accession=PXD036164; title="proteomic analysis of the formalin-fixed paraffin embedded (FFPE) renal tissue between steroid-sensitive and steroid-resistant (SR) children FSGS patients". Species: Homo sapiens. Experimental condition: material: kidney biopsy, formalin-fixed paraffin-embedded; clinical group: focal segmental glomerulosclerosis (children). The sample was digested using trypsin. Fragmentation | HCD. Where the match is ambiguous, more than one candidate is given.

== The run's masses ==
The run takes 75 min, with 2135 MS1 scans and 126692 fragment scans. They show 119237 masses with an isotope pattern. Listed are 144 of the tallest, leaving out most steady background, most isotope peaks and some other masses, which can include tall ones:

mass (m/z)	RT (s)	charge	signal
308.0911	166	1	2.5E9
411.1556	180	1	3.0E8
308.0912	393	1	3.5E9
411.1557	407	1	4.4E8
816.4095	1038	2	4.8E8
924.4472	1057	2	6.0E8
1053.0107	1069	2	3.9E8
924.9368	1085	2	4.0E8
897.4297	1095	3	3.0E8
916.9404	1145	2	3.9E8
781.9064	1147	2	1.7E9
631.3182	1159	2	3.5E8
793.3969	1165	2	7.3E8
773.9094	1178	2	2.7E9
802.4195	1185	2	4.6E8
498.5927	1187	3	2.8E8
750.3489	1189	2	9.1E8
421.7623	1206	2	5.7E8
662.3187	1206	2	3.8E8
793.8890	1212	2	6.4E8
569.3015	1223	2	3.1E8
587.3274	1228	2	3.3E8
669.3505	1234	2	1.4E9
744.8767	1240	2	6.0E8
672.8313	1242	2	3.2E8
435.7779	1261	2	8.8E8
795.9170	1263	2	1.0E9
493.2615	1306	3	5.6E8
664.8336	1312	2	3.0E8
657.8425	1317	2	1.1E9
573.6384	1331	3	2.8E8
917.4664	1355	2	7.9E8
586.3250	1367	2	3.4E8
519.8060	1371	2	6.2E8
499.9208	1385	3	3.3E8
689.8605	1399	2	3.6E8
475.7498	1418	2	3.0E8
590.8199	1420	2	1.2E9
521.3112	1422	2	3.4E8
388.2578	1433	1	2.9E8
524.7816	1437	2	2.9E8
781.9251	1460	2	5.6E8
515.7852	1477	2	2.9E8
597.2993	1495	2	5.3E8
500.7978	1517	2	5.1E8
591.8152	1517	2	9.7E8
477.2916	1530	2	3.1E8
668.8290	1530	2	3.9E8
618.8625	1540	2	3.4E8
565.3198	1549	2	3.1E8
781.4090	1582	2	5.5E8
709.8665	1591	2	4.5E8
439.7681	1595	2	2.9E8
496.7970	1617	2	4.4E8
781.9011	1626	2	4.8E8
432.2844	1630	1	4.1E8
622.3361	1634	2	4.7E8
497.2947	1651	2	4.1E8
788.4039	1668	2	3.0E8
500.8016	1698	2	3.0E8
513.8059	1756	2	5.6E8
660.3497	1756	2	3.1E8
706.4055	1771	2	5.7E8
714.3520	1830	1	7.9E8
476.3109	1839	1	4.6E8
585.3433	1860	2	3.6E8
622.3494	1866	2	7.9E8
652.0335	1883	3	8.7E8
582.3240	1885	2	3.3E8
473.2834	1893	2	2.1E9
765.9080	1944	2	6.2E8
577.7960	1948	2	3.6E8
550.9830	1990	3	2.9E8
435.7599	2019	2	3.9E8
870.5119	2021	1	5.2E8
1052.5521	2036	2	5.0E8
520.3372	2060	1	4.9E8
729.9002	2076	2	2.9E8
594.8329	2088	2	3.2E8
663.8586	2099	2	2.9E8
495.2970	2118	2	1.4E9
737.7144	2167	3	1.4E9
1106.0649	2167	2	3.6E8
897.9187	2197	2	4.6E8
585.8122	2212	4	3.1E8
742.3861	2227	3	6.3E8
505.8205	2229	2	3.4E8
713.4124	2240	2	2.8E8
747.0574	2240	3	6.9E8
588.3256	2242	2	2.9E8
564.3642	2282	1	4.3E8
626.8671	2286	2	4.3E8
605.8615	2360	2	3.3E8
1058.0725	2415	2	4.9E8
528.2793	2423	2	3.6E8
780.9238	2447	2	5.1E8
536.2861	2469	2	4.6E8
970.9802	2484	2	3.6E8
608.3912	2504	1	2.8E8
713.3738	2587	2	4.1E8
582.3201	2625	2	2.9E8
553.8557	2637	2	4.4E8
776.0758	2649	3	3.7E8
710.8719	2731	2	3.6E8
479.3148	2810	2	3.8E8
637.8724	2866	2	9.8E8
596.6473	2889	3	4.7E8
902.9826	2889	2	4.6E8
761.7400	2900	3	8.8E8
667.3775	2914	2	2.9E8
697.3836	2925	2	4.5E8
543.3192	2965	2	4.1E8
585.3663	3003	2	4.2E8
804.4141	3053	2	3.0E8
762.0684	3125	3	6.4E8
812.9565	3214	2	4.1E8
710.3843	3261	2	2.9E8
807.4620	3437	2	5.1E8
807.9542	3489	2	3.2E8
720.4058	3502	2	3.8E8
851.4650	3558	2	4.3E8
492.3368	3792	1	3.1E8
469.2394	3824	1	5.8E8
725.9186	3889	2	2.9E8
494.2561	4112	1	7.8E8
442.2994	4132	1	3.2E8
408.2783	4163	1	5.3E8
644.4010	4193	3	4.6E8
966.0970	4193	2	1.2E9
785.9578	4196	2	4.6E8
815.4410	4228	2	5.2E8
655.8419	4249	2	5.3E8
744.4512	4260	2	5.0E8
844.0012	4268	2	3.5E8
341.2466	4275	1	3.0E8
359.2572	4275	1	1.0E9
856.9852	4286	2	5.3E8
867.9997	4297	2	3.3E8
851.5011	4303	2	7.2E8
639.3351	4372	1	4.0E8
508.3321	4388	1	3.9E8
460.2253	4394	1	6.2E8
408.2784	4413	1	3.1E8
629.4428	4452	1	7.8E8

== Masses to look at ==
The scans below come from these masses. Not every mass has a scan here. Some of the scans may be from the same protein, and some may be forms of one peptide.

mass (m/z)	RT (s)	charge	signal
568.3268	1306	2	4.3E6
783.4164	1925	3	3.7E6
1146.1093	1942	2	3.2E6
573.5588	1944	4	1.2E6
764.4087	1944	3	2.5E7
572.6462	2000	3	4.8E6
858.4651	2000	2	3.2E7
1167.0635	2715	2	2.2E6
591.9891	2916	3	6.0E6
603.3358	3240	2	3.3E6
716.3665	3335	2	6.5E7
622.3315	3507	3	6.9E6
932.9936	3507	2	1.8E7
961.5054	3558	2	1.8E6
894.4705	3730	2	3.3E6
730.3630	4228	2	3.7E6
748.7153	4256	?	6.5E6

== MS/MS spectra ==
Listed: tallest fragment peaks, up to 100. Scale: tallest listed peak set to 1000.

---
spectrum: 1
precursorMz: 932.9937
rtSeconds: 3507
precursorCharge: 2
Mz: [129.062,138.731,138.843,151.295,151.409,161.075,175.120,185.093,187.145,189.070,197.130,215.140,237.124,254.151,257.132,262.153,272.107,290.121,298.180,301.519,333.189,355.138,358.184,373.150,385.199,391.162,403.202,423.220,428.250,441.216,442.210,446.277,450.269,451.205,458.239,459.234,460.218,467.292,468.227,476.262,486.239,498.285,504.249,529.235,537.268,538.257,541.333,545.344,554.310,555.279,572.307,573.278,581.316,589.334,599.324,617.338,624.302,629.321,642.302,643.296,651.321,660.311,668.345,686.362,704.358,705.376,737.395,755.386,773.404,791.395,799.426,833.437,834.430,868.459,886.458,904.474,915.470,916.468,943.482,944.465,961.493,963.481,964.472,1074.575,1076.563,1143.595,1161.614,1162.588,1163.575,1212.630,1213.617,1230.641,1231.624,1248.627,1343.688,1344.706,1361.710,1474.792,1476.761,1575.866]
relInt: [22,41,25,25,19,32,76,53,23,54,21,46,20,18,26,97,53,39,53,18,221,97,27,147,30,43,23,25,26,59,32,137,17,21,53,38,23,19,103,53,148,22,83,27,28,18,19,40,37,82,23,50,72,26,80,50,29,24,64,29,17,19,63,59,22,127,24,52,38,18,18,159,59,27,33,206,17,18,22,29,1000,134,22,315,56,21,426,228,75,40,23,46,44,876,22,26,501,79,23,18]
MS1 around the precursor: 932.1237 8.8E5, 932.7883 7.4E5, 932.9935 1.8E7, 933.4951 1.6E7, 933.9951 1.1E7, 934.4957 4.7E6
What it could be:
1) GMTTLLSSLGAQC(cam)VIASR - almost certain, 99%
Source protein: 2,4-dienoyl-CoA reductase [(3E)-enoyl-CoA-producing], mitochondrial (DECR1, Q16698)
Ion assignments: 175.120: y1 +R; 262.153: y2 +S; 333.189: y3 +A; 446.277: y4 +I; 545.344: y5 +V; 705.376: y6 +C(cam); 833.437: y7 +Q; 1074.575: y10 +LGA; 1161.614: y11 +S; 581.316: y11^2+; 1248.627: y12 +S; 1361.710: y13 +L; 1474.792: y14 +L; 1575.866: y15 +T; 189.070: b2 +GM; 290.121: b3 +T; 391.162: b4 +T; 504.249: b5 +L; 617.338: b6 +L; 704.358: b7 +S; 791.395: b8 +S; 904.474: b9 +L; 961.493: b10 +G; 944.465: y9-NH3; 1143.595: y11-H2O; 572.307: y11-H2O^2+; 1230.641: y12-H2O; 1231.624: y12-NH3; 1343.688: y13-H2O; 1344.706: y13-NH3; 272.107: b3-H2O; 373.150: b4-H2O; 486.239: b5-H2O; 599.324: b6-H2O; 686.362: b7-H2O; 886.458: b9-H2O; 943.482: b10-H2O; 161.075: a2; 187.145: int TL-CO; 197.130: int TL-H2O; 215.140: int TL

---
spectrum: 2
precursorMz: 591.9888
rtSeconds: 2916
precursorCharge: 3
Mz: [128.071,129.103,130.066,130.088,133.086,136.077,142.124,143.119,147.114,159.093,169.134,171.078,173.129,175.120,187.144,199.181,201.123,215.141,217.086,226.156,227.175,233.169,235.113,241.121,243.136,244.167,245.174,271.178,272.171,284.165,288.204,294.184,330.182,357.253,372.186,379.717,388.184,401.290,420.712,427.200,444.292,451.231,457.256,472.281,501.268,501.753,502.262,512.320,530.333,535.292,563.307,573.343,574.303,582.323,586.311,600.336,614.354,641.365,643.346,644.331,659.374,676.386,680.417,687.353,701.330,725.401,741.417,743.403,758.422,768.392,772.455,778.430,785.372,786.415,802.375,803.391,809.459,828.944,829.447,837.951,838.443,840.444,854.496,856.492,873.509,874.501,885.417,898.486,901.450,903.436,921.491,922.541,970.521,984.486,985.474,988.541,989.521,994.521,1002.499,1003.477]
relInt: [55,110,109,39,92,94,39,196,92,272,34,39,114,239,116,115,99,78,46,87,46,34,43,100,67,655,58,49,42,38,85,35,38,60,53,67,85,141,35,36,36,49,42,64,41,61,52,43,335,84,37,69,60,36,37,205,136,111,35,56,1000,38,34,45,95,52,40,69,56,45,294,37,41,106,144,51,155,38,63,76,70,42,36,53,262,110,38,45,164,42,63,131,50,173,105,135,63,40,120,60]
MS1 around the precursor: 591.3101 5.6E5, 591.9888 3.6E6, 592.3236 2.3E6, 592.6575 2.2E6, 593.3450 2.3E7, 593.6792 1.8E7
What it could be:
1) VTK(me)EQWDTIEELIR - about even, 60%
2) VTKE(me)QWDTIEELIR - less likely, 25%
Positional isomers that this scan does not fully resolve.
Source protein: 2,4-dienoyl-CoA reductase [(3E)-enoyl-CoA-producing], mitochondrial (DECR1, Q16698)
Ion assignments under the best match: 175.120: y1 +R; 288.204: y2 +I; 401.290: y3 +L; 530.333: y4 +E; 659.374: y5 +E; 772.455: y6 +I; 873.509: y7 +T; 988.541: y8 +D; 837.951: y13^2+; 201.123: b2 +VT; 472.281: b4 +K(me)E; 600.336: b5 +Q; 786.415: b6 +W; 901.450: b7 +D; 451.231: b7^2+; 1002.499: b8 +T; 501.753: b8^2+; 271.178: y2-NH3; 512.320: y4-H2O; 641.365: y5-H2O; 856.492: y7-NH3; 970.521: y8-H2O; 778.430: y12-H2O^2+; 828.944: y13-H2O^2+; 829.447: y13-NH3^2+; 582.323: b5-H2O; 984.486: b8-H2O; 985.474: b8-NH3; 173.129: a2; 758.422: a6; 586.311: parent-NH3^3+; 187.144: int TI-CO; 215.141: int TI; 226.156: int TK(me)-H2O; 243.136: int IE; 244.167: int TK(me); 501.268: int TK(me)EQ; 159.093: imm. W

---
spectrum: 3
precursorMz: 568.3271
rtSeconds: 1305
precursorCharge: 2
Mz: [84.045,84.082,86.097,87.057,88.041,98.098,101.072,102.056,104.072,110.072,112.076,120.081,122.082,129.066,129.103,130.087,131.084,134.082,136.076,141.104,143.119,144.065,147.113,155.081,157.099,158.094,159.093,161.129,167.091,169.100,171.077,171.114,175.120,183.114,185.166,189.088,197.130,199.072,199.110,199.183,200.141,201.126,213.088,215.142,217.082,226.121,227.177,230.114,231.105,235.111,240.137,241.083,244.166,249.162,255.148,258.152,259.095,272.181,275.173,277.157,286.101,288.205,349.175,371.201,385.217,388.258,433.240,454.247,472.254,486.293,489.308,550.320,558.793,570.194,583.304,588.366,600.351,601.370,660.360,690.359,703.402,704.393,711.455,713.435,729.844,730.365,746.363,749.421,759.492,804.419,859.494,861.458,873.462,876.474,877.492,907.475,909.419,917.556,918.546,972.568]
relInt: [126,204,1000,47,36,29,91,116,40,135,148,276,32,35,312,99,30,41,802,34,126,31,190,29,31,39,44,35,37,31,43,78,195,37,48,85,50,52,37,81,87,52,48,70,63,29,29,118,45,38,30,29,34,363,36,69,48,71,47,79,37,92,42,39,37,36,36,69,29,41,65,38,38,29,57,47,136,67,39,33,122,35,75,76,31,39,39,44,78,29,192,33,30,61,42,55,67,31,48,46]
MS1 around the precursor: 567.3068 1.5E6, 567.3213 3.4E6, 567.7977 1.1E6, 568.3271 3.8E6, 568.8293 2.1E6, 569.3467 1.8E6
What it could be:
1) YLK(fo)DVTLQK - more likely than not, 75%
Source protein: Large ribosomal subunit protein uL22 (RPL17, P18621), if the peptide is right
Ion assignments: 147.113: y1 +K; 275.173: y2 +Q; 388.258: y3 +L; 489.308: y4 +T; 588.366: y5 +V; 703.402: y6 +D; 859.494: y7 +K(fo); 972.568: y8 +L; 277.157: b2 +YL; 433.240: b3 +K(fo); 129.103: y1-H2O; 130.087: y1-NH3; 249.162: a2; 84.045: imm. Q-NH3; 84.082: imm. K-NH3; 86.097: imm. L/I; 88.041: imm. D; 101.072: imm. Q; 136.076: imm. Y

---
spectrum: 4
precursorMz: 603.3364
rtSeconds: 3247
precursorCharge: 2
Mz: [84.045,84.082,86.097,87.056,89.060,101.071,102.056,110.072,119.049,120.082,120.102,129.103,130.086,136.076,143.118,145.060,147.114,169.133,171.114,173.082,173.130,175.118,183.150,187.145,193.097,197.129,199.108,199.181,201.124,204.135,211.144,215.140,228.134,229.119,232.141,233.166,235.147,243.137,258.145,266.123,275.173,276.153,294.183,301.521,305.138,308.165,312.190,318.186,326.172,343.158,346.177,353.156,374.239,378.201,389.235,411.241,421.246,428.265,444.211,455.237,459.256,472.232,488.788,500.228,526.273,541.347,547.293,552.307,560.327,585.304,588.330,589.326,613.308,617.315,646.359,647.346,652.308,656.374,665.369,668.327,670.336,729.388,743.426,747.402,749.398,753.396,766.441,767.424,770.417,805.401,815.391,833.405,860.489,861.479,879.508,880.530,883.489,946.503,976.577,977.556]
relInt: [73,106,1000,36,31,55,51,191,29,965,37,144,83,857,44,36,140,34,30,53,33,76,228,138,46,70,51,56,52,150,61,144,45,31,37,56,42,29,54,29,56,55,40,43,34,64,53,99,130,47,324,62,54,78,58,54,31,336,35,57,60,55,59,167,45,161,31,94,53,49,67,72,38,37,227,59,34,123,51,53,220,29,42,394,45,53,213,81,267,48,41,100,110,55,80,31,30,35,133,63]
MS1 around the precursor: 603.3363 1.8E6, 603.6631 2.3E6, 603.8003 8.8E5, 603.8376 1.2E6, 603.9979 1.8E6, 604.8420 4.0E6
What it could be:
1) (fo)-VAFITGGGTGLGK - highly likely, 90%
Source protein: 2,4-dienoyl-CoA reductase [(3E)-enoyl-CoA-producing], mitochondrial (DECR1, Q16698)
Ion assignments: 147.114: y1 +K; 204.135: y2 +G; 374.239: y4 +GL; 589.326: y7 +GGT; 646.359: y8 +G; 747.402: y9 +T; 860.489: y10 +I; 199.108: b2 +(fo)-VA; 346.177: b3 +F; 459.256: b4 +I; 129.103: y1-H2O; 130.086: y1-NH3; 258.145: y6-NH3^2+; 729.388: y9-H2O; 171.114: a2; 318.186: a3; 228.134: int GLG; 84.082: imm. K-NH3; 86.097: imm. L/I; 120.082: imm. F

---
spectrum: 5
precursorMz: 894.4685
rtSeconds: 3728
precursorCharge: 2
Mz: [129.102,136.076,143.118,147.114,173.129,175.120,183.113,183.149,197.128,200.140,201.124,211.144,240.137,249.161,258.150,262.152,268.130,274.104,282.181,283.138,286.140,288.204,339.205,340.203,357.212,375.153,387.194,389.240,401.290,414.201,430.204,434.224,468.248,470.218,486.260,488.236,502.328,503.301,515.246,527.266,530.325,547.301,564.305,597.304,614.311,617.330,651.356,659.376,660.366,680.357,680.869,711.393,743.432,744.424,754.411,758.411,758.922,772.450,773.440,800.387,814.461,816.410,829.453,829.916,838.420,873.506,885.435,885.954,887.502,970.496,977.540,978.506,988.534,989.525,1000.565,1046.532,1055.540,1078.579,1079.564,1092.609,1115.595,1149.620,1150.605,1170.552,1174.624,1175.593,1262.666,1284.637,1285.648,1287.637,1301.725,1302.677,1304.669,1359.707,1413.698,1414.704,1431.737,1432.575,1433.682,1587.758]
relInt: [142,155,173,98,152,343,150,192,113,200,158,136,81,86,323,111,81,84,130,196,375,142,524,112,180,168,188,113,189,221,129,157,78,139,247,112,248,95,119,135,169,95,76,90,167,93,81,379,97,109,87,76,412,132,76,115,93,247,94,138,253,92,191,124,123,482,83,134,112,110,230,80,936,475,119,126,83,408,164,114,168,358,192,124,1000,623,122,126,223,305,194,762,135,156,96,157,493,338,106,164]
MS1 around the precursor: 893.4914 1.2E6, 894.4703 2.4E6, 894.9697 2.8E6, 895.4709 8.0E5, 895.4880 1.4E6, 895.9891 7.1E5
What it could be:
1) VTK(fo)EQWDTIEELIR - highly likely, 90%
Source protein: 2,4-dienoyl-CoA reductase [(3E)-enoyl-CoA-producing], mitochondrial (DECR1, Q16698)
Ion assignments: 175.120: y1 +R; 288.204: y2 +I; 401.290: y3 +L; 530.325: y4 +E; 659.376: y5 +E; 772.450: y6 +I; 873.506: y7 +T; 988.534: y8 +D; 1174.624: y9 +W; 1302.677: y10 +Q; 1431.737: y11 +E; 201.124: b2 +VT; 357.212: b3 +K(fo); 486.260: b4 +E; 614.311: b5 +Q; 800.387: b6 +W; 1284.637: y10-H2O; 1285.648: y10-NH3; 1413.698: y11-H2O; 1414.704: y11-NH3; 183.113: b2-H2O; 339.205: b3-H2O; 468.248: b4-H2O; 173.129: a2; 885.954: parent-NH3^2+; 414.201: int K(fo)EQ; 515.246: int TK(fo)EQ

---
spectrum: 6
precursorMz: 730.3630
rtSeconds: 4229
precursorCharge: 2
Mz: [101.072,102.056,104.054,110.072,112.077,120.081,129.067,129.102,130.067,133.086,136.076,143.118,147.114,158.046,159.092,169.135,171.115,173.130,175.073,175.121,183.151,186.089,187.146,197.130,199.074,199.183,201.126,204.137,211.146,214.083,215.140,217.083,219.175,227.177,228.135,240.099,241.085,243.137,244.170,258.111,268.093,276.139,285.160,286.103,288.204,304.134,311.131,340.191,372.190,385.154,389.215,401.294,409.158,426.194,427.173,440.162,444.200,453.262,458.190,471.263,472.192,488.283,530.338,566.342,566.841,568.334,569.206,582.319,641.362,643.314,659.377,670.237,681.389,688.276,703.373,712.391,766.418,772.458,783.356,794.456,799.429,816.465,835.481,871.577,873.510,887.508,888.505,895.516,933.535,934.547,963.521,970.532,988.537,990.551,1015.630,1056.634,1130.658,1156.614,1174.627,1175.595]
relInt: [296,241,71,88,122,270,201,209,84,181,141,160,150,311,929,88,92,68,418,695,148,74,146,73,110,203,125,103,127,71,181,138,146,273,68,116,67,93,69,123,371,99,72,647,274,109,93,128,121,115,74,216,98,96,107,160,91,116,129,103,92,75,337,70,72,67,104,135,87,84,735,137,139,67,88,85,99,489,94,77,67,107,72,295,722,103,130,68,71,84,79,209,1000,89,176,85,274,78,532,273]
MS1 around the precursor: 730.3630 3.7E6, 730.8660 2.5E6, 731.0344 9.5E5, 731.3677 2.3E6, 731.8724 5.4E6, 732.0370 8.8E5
Compared with scan 5, this peptide measures about 328.21 Da lighter. The peaks in common include scan 5's y2, y3, y4, y5, y6, y7, y8 and y9. Moved by the same mass: that scan's b4 to 158.046 (b1 here), b5 to 286.103 (b2 here).
What it could be:
1) (fo)-EQWDTIEELIR - highly likely, 85%
Source protein: 2,4-dienoyl-CoA reductase [(3E)-enoyl-CoA-producing], mitochondrial (DECR1, Q16698)
Ion assignments: 175.121: y1 +R; 288.204: y2 +I; 401.294: y3 +L; 530.338: y4 +E; 659.377: y5 +E; 772.458: y6 +I; 873.510: y7 +T; 988.537: y8 +D; 1174.627: y9 +W; 158.046: b1 +(fo)-E; 286.103: b2 +Q; 472.192: b3 +W; 641.362: y5-H2O; 970.532: y8-H2O; 1156.614: y9-H2O; 643.314: y10-NH3^2+; 268.093: b2-H2O; 569.206: b4-H2O; 670.237: b5-H2O; 258.111: a2; 187.146: int TI-CO; 197.130: int TI-H2O; 199.074: int DT-H2O; 199.183: int LI-CO; 215.140: int TI; 217.083: int DT; 227.177: int LI; 243.137: int IE; 101.072: imm. Q; 102.056: imm. E; 159.092: imm. W

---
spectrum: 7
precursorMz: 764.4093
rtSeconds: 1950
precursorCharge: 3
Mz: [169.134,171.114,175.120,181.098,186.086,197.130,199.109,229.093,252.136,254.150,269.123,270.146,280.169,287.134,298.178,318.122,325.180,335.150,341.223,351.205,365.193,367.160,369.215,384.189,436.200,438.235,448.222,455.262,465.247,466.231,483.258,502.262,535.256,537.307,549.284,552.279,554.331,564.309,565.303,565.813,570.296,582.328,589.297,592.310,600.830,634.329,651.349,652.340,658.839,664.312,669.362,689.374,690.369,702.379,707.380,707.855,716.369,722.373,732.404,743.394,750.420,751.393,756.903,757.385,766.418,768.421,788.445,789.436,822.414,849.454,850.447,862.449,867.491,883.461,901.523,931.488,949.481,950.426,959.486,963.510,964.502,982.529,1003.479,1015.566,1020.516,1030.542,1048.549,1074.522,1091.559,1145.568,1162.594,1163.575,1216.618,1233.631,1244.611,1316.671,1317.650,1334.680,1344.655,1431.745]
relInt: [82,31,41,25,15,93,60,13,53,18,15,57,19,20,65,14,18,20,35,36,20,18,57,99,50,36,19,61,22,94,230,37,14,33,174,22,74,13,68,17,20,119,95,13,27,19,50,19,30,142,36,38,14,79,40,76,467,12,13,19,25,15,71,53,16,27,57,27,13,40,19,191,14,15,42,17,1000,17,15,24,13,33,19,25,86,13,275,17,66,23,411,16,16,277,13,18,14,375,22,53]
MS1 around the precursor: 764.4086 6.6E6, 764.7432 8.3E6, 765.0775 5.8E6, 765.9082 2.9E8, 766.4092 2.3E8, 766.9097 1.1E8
What it could be:
1) VAGHPNIVINNAAGNFISPTER - almost certain, 99%
Source protein: 2,4-dienoyl-CoA reductase [(3E)-enoyl-CoA-producing], mitochondrial (DECR1, Q16698)
Ion assignments: 175.120: y1 +R; 502.262: y4 +PTE; 589.297: y5 +S; 702.379: y6 +I; 849.454: y7 +F; 1020.516: y9 +GN; 1091.559: y10 +A; 1162.594: y11 +A; 171.114: b2 +VA; 365.193: b4 +GH; 689.374: b7 +PNI; 788.445: b8 +V; 901.523: b9 +I; 1015.566: b10 +N; 565.303: b11^2+ +N; 600.830: b12^2+ +A; 287.134: y2-NH3; 1003.479: y9-NH3; 1074.522: y10-NH3; 1145.568: y11-NH3; 592.310: b12-NH3^2+

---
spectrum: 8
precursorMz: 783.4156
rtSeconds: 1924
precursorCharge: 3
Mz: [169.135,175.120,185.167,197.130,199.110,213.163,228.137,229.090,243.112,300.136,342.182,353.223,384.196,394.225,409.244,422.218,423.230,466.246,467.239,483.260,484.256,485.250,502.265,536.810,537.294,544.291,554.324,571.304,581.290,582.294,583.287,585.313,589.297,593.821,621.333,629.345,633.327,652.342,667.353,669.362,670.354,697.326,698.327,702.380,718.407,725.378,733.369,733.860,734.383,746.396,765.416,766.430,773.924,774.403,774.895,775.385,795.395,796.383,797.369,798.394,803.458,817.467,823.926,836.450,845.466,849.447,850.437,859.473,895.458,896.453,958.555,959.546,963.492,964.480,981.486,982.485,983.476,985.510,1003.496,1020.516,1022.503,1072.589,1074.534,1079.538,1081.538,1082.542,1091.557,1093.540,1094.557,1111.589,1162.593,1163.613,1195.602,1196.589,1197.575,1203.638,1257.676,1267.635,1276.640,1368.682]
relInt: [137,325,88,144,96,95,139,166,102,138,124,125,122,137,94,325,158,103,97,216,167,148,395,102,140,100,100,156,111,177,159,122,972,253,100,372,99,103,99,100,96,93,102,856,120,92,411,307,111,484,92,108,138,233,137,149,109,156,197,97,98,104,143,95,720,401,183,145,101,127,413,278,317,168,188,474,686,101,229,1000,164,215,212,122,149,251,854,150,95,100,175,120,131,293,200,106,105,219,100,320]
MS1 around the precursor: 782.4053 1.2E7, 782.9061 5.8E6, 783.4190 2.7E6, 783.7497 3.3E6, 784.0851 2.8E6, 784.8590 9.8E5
What it could be:
1) VAGH(cam)PNIVINNAAGNFISPTER - about even, 45%
2) (cam)-VAGHPNIVINNAAGNFISPTER - less likely, 25%
Positional isomers that this scan does not fully resolve.
Source protein: 2,4-dienoyl-CoA reductase [(3E)-enoyl-CoA-producing], mitochondrial (DECR1, Q16698), if the peptide is right
Ion assignments under the best match: 175.120: y1 +R; 502.265: y4 +PTE; 589.297: y5 +S; 702.380: y6 +I; 849.447: y7 +F; 963.492: y8 +N; 1020.516: y9 +G; 1091.557: y10 +A; 1162.593: y11 +A; 1276.640: y12 +N; 228.137: b3 +VAG; 422.218: b4 +H(cam); 746.396: b7 +PNI; 845.466: b8 +V; 423.230: b8^2+; 958.555: b9 +I; 1072.589: b10 +N; 593.821: b11^2+ +N; 1257.676: b12 +A; 629.345: b12^2+; 823.926: b16^2+; 484.256: y4-H2O; 1003.496: y9-NH3; 1074.534: y10-NH3; 585.313: b11-NH3^2+; 718.407: a7; 817.467: a8; 199.110: int PT; 243.112: int AGN

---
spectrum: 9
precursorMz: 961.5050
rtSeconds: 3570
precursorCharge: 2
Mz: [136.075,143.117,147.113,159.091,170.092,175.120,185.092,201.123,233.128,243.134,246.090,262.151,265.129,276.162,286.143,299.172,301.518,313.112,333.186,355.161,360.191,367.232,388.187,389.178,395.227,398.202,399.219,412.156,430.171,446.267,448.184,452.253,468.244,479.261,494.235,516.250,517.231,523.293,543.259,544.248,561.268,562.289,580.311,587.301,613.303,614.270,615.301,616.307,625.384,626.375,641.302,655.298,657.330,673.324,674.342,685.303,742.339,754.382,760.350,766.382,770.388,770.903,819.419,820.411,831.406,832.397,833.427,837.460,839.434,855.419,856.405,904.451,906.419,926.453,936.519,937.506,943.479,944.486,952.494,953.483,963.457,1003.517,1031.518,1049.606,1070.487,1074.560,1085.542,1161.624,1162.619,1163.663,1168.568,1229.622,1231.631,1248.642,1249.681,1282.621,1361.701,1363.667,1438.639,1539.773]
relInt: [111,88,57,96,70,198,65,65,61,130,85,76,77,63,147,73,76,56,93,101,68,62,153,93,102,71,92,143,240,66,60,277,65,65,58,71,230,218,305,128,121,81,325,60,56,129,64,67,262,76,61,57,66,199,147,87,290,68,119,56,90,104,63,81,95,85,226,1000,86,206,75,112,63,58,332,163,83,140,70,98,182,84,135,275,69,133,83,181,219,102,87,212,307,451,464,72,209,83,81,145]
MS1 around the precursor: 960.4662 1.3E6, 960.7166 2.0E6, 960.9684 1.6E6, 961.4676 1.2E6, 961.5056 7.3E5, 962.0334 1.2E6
Against scan 1, this peptide measures about 57.02 Da heavier. Recurring here: scan 1's y2, y3, y4, y7, y10, y11, y12 and y13. Moved by the same mass: that scan's b2 to 246.090, b4 to 448.184, b5 to 561.268.
What it could be:
1) (cam)-GMTTLLSSLGAQC(cam)VIASR - about even, 60%
2) GM(cam)TTLLSSLGAQC(cam)VIASR - less likely, 10%
Positional isomers that this scan does not fully resolve.
Source protein: 2,4-dienoyl-CoA reductase [(3E)-enoyl-CoA-producing], mitochondrial (DECR1, Q16698), if the peptide is right
Ion assignments under the best match: 175.120: y1 +R; 262.151: y2 +S; 333.186: y3 +A; 446.267: y4 +I; 833.427: y7 +QC(cam)V; 904.451: y8 +A; 1074.560: y10 +LG; 1161.624: y11 +S; 1248.642: y12 +S; 1361.701: y13 +L; 246.090: b2 +(cam)-GM; 448.184: b4 +TT; 561.268: b5 +L; 674.342: b6 +L; 1231.631: y12-NH3; 616.307: y12-NH3^2+; 430.171: b4-H2O; 543.259: b5-H2O; 943.479: b9-H2O; 952.494: parent-H2O^2+; 1162.619: y11 M+1

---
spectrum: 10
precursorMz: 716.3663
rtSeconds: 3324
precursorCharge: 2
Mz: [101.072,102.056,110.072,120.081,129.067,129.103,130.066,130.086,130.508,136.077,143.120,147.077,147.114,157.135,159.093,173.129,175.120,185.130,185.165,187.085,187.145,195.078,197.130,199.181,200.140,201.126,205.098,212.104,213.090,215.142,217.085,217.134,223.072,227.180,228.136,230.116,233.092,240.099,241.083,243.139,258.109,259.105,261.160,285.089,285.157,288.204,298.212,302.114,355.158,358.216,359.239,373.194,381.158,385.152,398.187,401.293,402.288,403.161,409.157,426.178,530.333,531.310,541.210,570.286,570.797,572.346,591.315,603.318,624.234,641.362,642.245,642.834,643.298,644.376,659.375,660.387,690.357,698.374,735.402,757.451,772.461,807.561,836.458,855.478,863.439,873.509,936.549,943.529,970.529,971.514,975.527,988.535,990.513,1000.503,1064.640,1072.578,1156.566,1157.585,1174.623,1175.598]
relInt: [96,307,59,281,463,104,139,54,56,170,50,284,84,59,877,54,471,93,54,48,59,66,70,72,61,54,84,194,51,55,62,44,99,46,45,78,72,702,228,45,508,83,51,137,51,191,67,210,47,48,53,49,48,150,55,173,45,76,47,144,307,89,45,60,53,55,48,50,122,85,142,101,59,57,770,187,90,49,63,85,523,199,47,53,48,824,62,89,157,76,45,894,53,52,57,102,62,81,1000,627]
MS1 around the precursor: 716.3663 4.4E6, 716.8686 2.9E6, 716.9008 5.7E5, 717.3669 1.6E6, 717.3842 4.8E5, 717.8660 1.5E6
Compared with scan 6, the neutral mass is about 27.99 Da lighter. Recurring here: that scan's y2, y3, y4, y5, y6, y7, y8 and y9. Shifted by that mass: that scan's b2 to 258.109.
What it could be:
1) EQWDTIEELIR - almost certain, 99%
Source protein: 2,4-dienoyl-CoA reductase [(3E)-enoyl-CoA-producing], mitochondrial (DECR1, Q16698)
Ion assignments: 175.120: y1 +R; 288.204: y2 +I; 401.293: y3 +L; 530.333: y4 +E; 659.375: y5 +E; 772.461: y6 +I; 873.509: y7 +T; 988.535: y8 +D; 1174.623: y9 +W; 258.109: b2 +EQ; 641.362: y5-H2O; 970.529: y8-H2O; 971.514: y8-NH3; 1157.585: y9-NH3; 642.834: y10-H2O^2+; 240.099: b2-H2O; 241.083: b2-NH3; 426.178: b3-H2O; 541.210: b4-H2O; 102.056: a1; 230.116: a2; 187.145: int TI-CO; 197.130: int TI-H2O; 215.142: int TI; 217.085: int DT; 302.114: int WD; 385.152: int WDT-H2O; 403.161: int WDT; 101.072: imm. Q; 159.093: imm. W

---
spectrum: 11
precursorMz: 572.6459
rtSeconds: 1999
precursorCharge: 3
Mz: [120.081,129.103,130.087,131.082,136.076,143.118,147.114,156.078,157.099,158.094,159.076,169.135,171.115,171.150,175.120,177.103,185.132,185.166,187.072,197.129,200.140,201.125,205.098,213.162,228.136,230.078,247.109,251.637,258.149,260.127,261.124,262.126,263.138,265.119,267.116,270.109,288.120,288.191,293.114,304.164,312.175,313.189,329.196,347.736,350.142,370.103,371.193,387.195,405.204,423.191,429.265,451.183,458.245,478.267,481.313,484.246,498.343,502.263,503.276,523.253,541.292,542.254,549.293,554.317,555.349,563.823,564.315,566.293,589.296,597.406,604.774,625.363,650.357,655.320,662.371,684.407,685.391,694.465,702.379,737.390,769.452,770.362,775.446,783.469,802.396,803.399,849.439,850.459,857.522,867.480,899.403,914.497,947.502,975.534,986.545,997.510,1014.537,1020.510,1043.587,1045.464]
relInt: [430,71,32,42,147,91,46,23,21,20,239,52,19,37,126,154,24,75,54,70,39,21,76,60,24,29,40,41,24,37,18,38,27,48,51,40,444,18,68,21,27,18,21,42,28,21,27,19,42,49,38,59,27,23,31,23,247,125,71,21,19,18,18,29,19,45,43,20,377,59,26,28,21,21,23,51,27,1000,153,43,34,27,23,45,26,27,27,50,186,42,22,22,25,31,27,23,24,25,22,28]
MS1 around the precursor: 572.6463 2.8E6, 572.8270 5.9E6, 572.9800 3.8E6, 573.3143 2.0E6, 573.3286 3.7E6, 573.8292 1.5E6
Against scan 7, this peptide measures about 575.29 Da lighter. Recurring here: scan 7's y1, y4, y5, y6, y7 and y9. Shifted by that mass: scan 7's b8 to 213.162 (b2 here).
What it could be:
1) IVINNAAGNFISPTER - almost certain, 99%
Source protein: 2,4-dienoyl-CoA reductase [(3E)-enoyl-CoA-producing], mitochondrial (DECR1, Q16698)
Ion assignments: 175.120: y1 +R; 304.164: y2 +E; 405.204: y3 +T; 502.263: y4 +P; 251.637: y4^2+; 589.296: y5 +S; 702.379: y6 +I; 849.439: y7 +F; 1020.510: y9 +GN; 213.162: b2 +IV; 625.363: b6; 867.480: b9 +AGN; 1014.537: b10 +F; 158.094: y1-NH3; 387.195: y3-H2O; 484.246: y4-H2O; 997.510: b10-NH3; 185.166: a2; 986.545: a10; 120.081: imm. F

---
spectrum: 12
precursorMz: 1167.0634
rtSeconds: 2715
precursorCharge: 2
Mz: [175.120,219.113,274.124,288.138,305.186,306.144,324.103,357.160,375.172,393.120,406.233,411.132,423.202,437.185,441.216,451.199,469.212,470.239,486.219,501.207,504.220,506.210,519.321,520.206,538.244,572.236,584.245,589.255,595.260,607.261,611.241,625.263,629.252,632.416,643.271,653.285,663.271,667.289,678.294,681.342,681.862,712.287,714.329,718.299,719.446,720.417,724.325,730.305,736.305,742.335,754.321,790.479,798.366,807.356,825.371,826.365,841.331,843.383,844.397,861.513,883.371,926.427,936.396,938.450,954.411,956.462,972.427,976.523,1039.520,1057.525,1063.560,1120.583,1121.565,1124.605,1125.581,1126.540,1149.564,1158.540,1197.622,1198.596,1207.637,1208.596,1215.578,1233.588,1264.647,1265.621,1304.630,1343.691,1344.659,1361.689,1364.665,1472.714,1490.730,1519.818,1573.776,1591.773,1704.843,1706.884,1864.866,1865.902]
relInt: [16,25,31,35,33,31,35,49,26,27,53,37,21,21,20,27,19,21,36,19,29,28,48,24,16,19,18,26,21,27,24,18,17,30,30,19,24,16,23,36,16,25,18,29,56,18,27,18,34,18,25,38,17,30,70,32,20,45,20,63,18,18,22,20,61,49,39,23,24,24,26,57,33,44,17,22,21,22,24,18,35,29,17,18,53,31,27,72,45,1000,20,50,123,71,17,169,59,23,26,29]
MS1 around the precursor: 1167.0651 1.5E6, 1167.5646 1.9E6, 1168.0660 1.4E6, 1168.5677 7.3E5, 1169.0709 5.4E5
What it could be:
1) FASYC(cam)LTEPGSGSDAASLLTSAK - almost certain, 99%
Source protein: Isobutyryl-CoA dehydrogenase, mitochondrial (ACAD8, Q9UKU7)
Ion assignments: 305.186: y3 +SAK; 406.233: y4 +T; 519.321: y5 +L; 790.479: y8 +ASL; 861.513: y9 +A; 976.523: y10 +D; 1063.560: y11 +S; 1120.583: y12 +G; 1207.637: y13 +S; 1264.647: y14 +G; 1361.689: y15 +P; 681.342: y15^2+; 1490.730: y16 +E; 1591.773: y17 +T; 1704.843: y18 +L; 1864.866: y19 +C(cam); 219.113: b2 +FA; 306.144: b3 +S; 469.212: b4 +Y; 742.335: b6 +C(cam)L; 843.383: b7 +T; 972.427: b8 +E; 1343.691: y15-H2O; 1344.659: y15-NH3; 1472.714: y16-H2O; 1573.776: y17-H2O; 288.138: b3-H2O; 451.199: b4-H2O; 724.325: b6-H2O; 825.371: b7-H2O; 954.411: b8-H2O; 441.216: a4; 714.329: a6; 1158.540: parent-NH3^2+; 274.124: int C(cam)L; 324.103: int YC(cam); 357.160: int C(cam)LT-H2O; 375.172: int C(cam)LT; 411.132: int SYC(cam); 437.185: int YC(cam)L

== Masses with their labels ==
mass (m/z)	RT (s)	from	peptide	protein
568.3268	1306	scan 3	YLK(fo)DVTLQK (uncertain)	RPL17, if the peptide is right
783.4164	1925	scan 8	VAGH(cam)PNIVINNAAGNFISPTER (only a guess)	DECR1, if the peptide is right
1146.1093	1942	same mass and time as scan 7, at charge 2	VAGHPNIVINNAAGNFISPTER	DECR1
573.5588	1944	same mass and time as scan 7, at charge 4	VAGHPNIVINNAAGNFISPTER	DECR1
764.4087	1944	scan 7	VAGHPNIVINNAAGNFISPTER	DECR1
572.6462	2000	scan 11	IVINNAAGNFISPTER	DECR1
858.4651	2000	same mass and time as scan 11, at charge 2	IVINNAAGNFISPTER	DECR1
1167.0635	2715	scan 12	FASYC(cam)LTEPGSGSDAASLLTSAK	ACAD8
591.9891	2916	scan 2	VTK(me)EQWDTIEELIR (site uncertain)	DECR1
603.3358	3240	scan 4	(fo)-VAFITGGGTGLGK	DECR1
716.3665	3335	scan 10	EQWDTIEELIR	DECR1
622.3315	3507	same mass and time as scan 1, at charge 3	GMTTLLSSLGAQC(cam)VIASR	DECR1
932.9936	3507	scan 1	GMTTLLSSLGAQC(cam)VIASR	DECR1
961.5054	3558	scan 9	(cam)-GMTTLLSSLGAQC(cam)VIASR (uncertain)	DECR1, if the peptide is right
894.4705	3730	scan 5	VTK(fo)EQWDTIEELIR	DECR1
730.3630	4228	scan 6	(fo)-EQWDTIEELIR	DECR1
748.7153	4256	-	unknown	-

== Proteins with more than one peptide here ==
- Scans 1, 2, 4, 5, 6, 7, 10 and 11: 6 peptides of 2,4-dienoyl-CoA reductase [(3E)-enoyl-CoA-producing], mitochondrial (DECR1, Q16698). These scans cover residues 61-91, 134-155 and 317-330 of its 335 residues. Scans 8 and 9 may belong here too.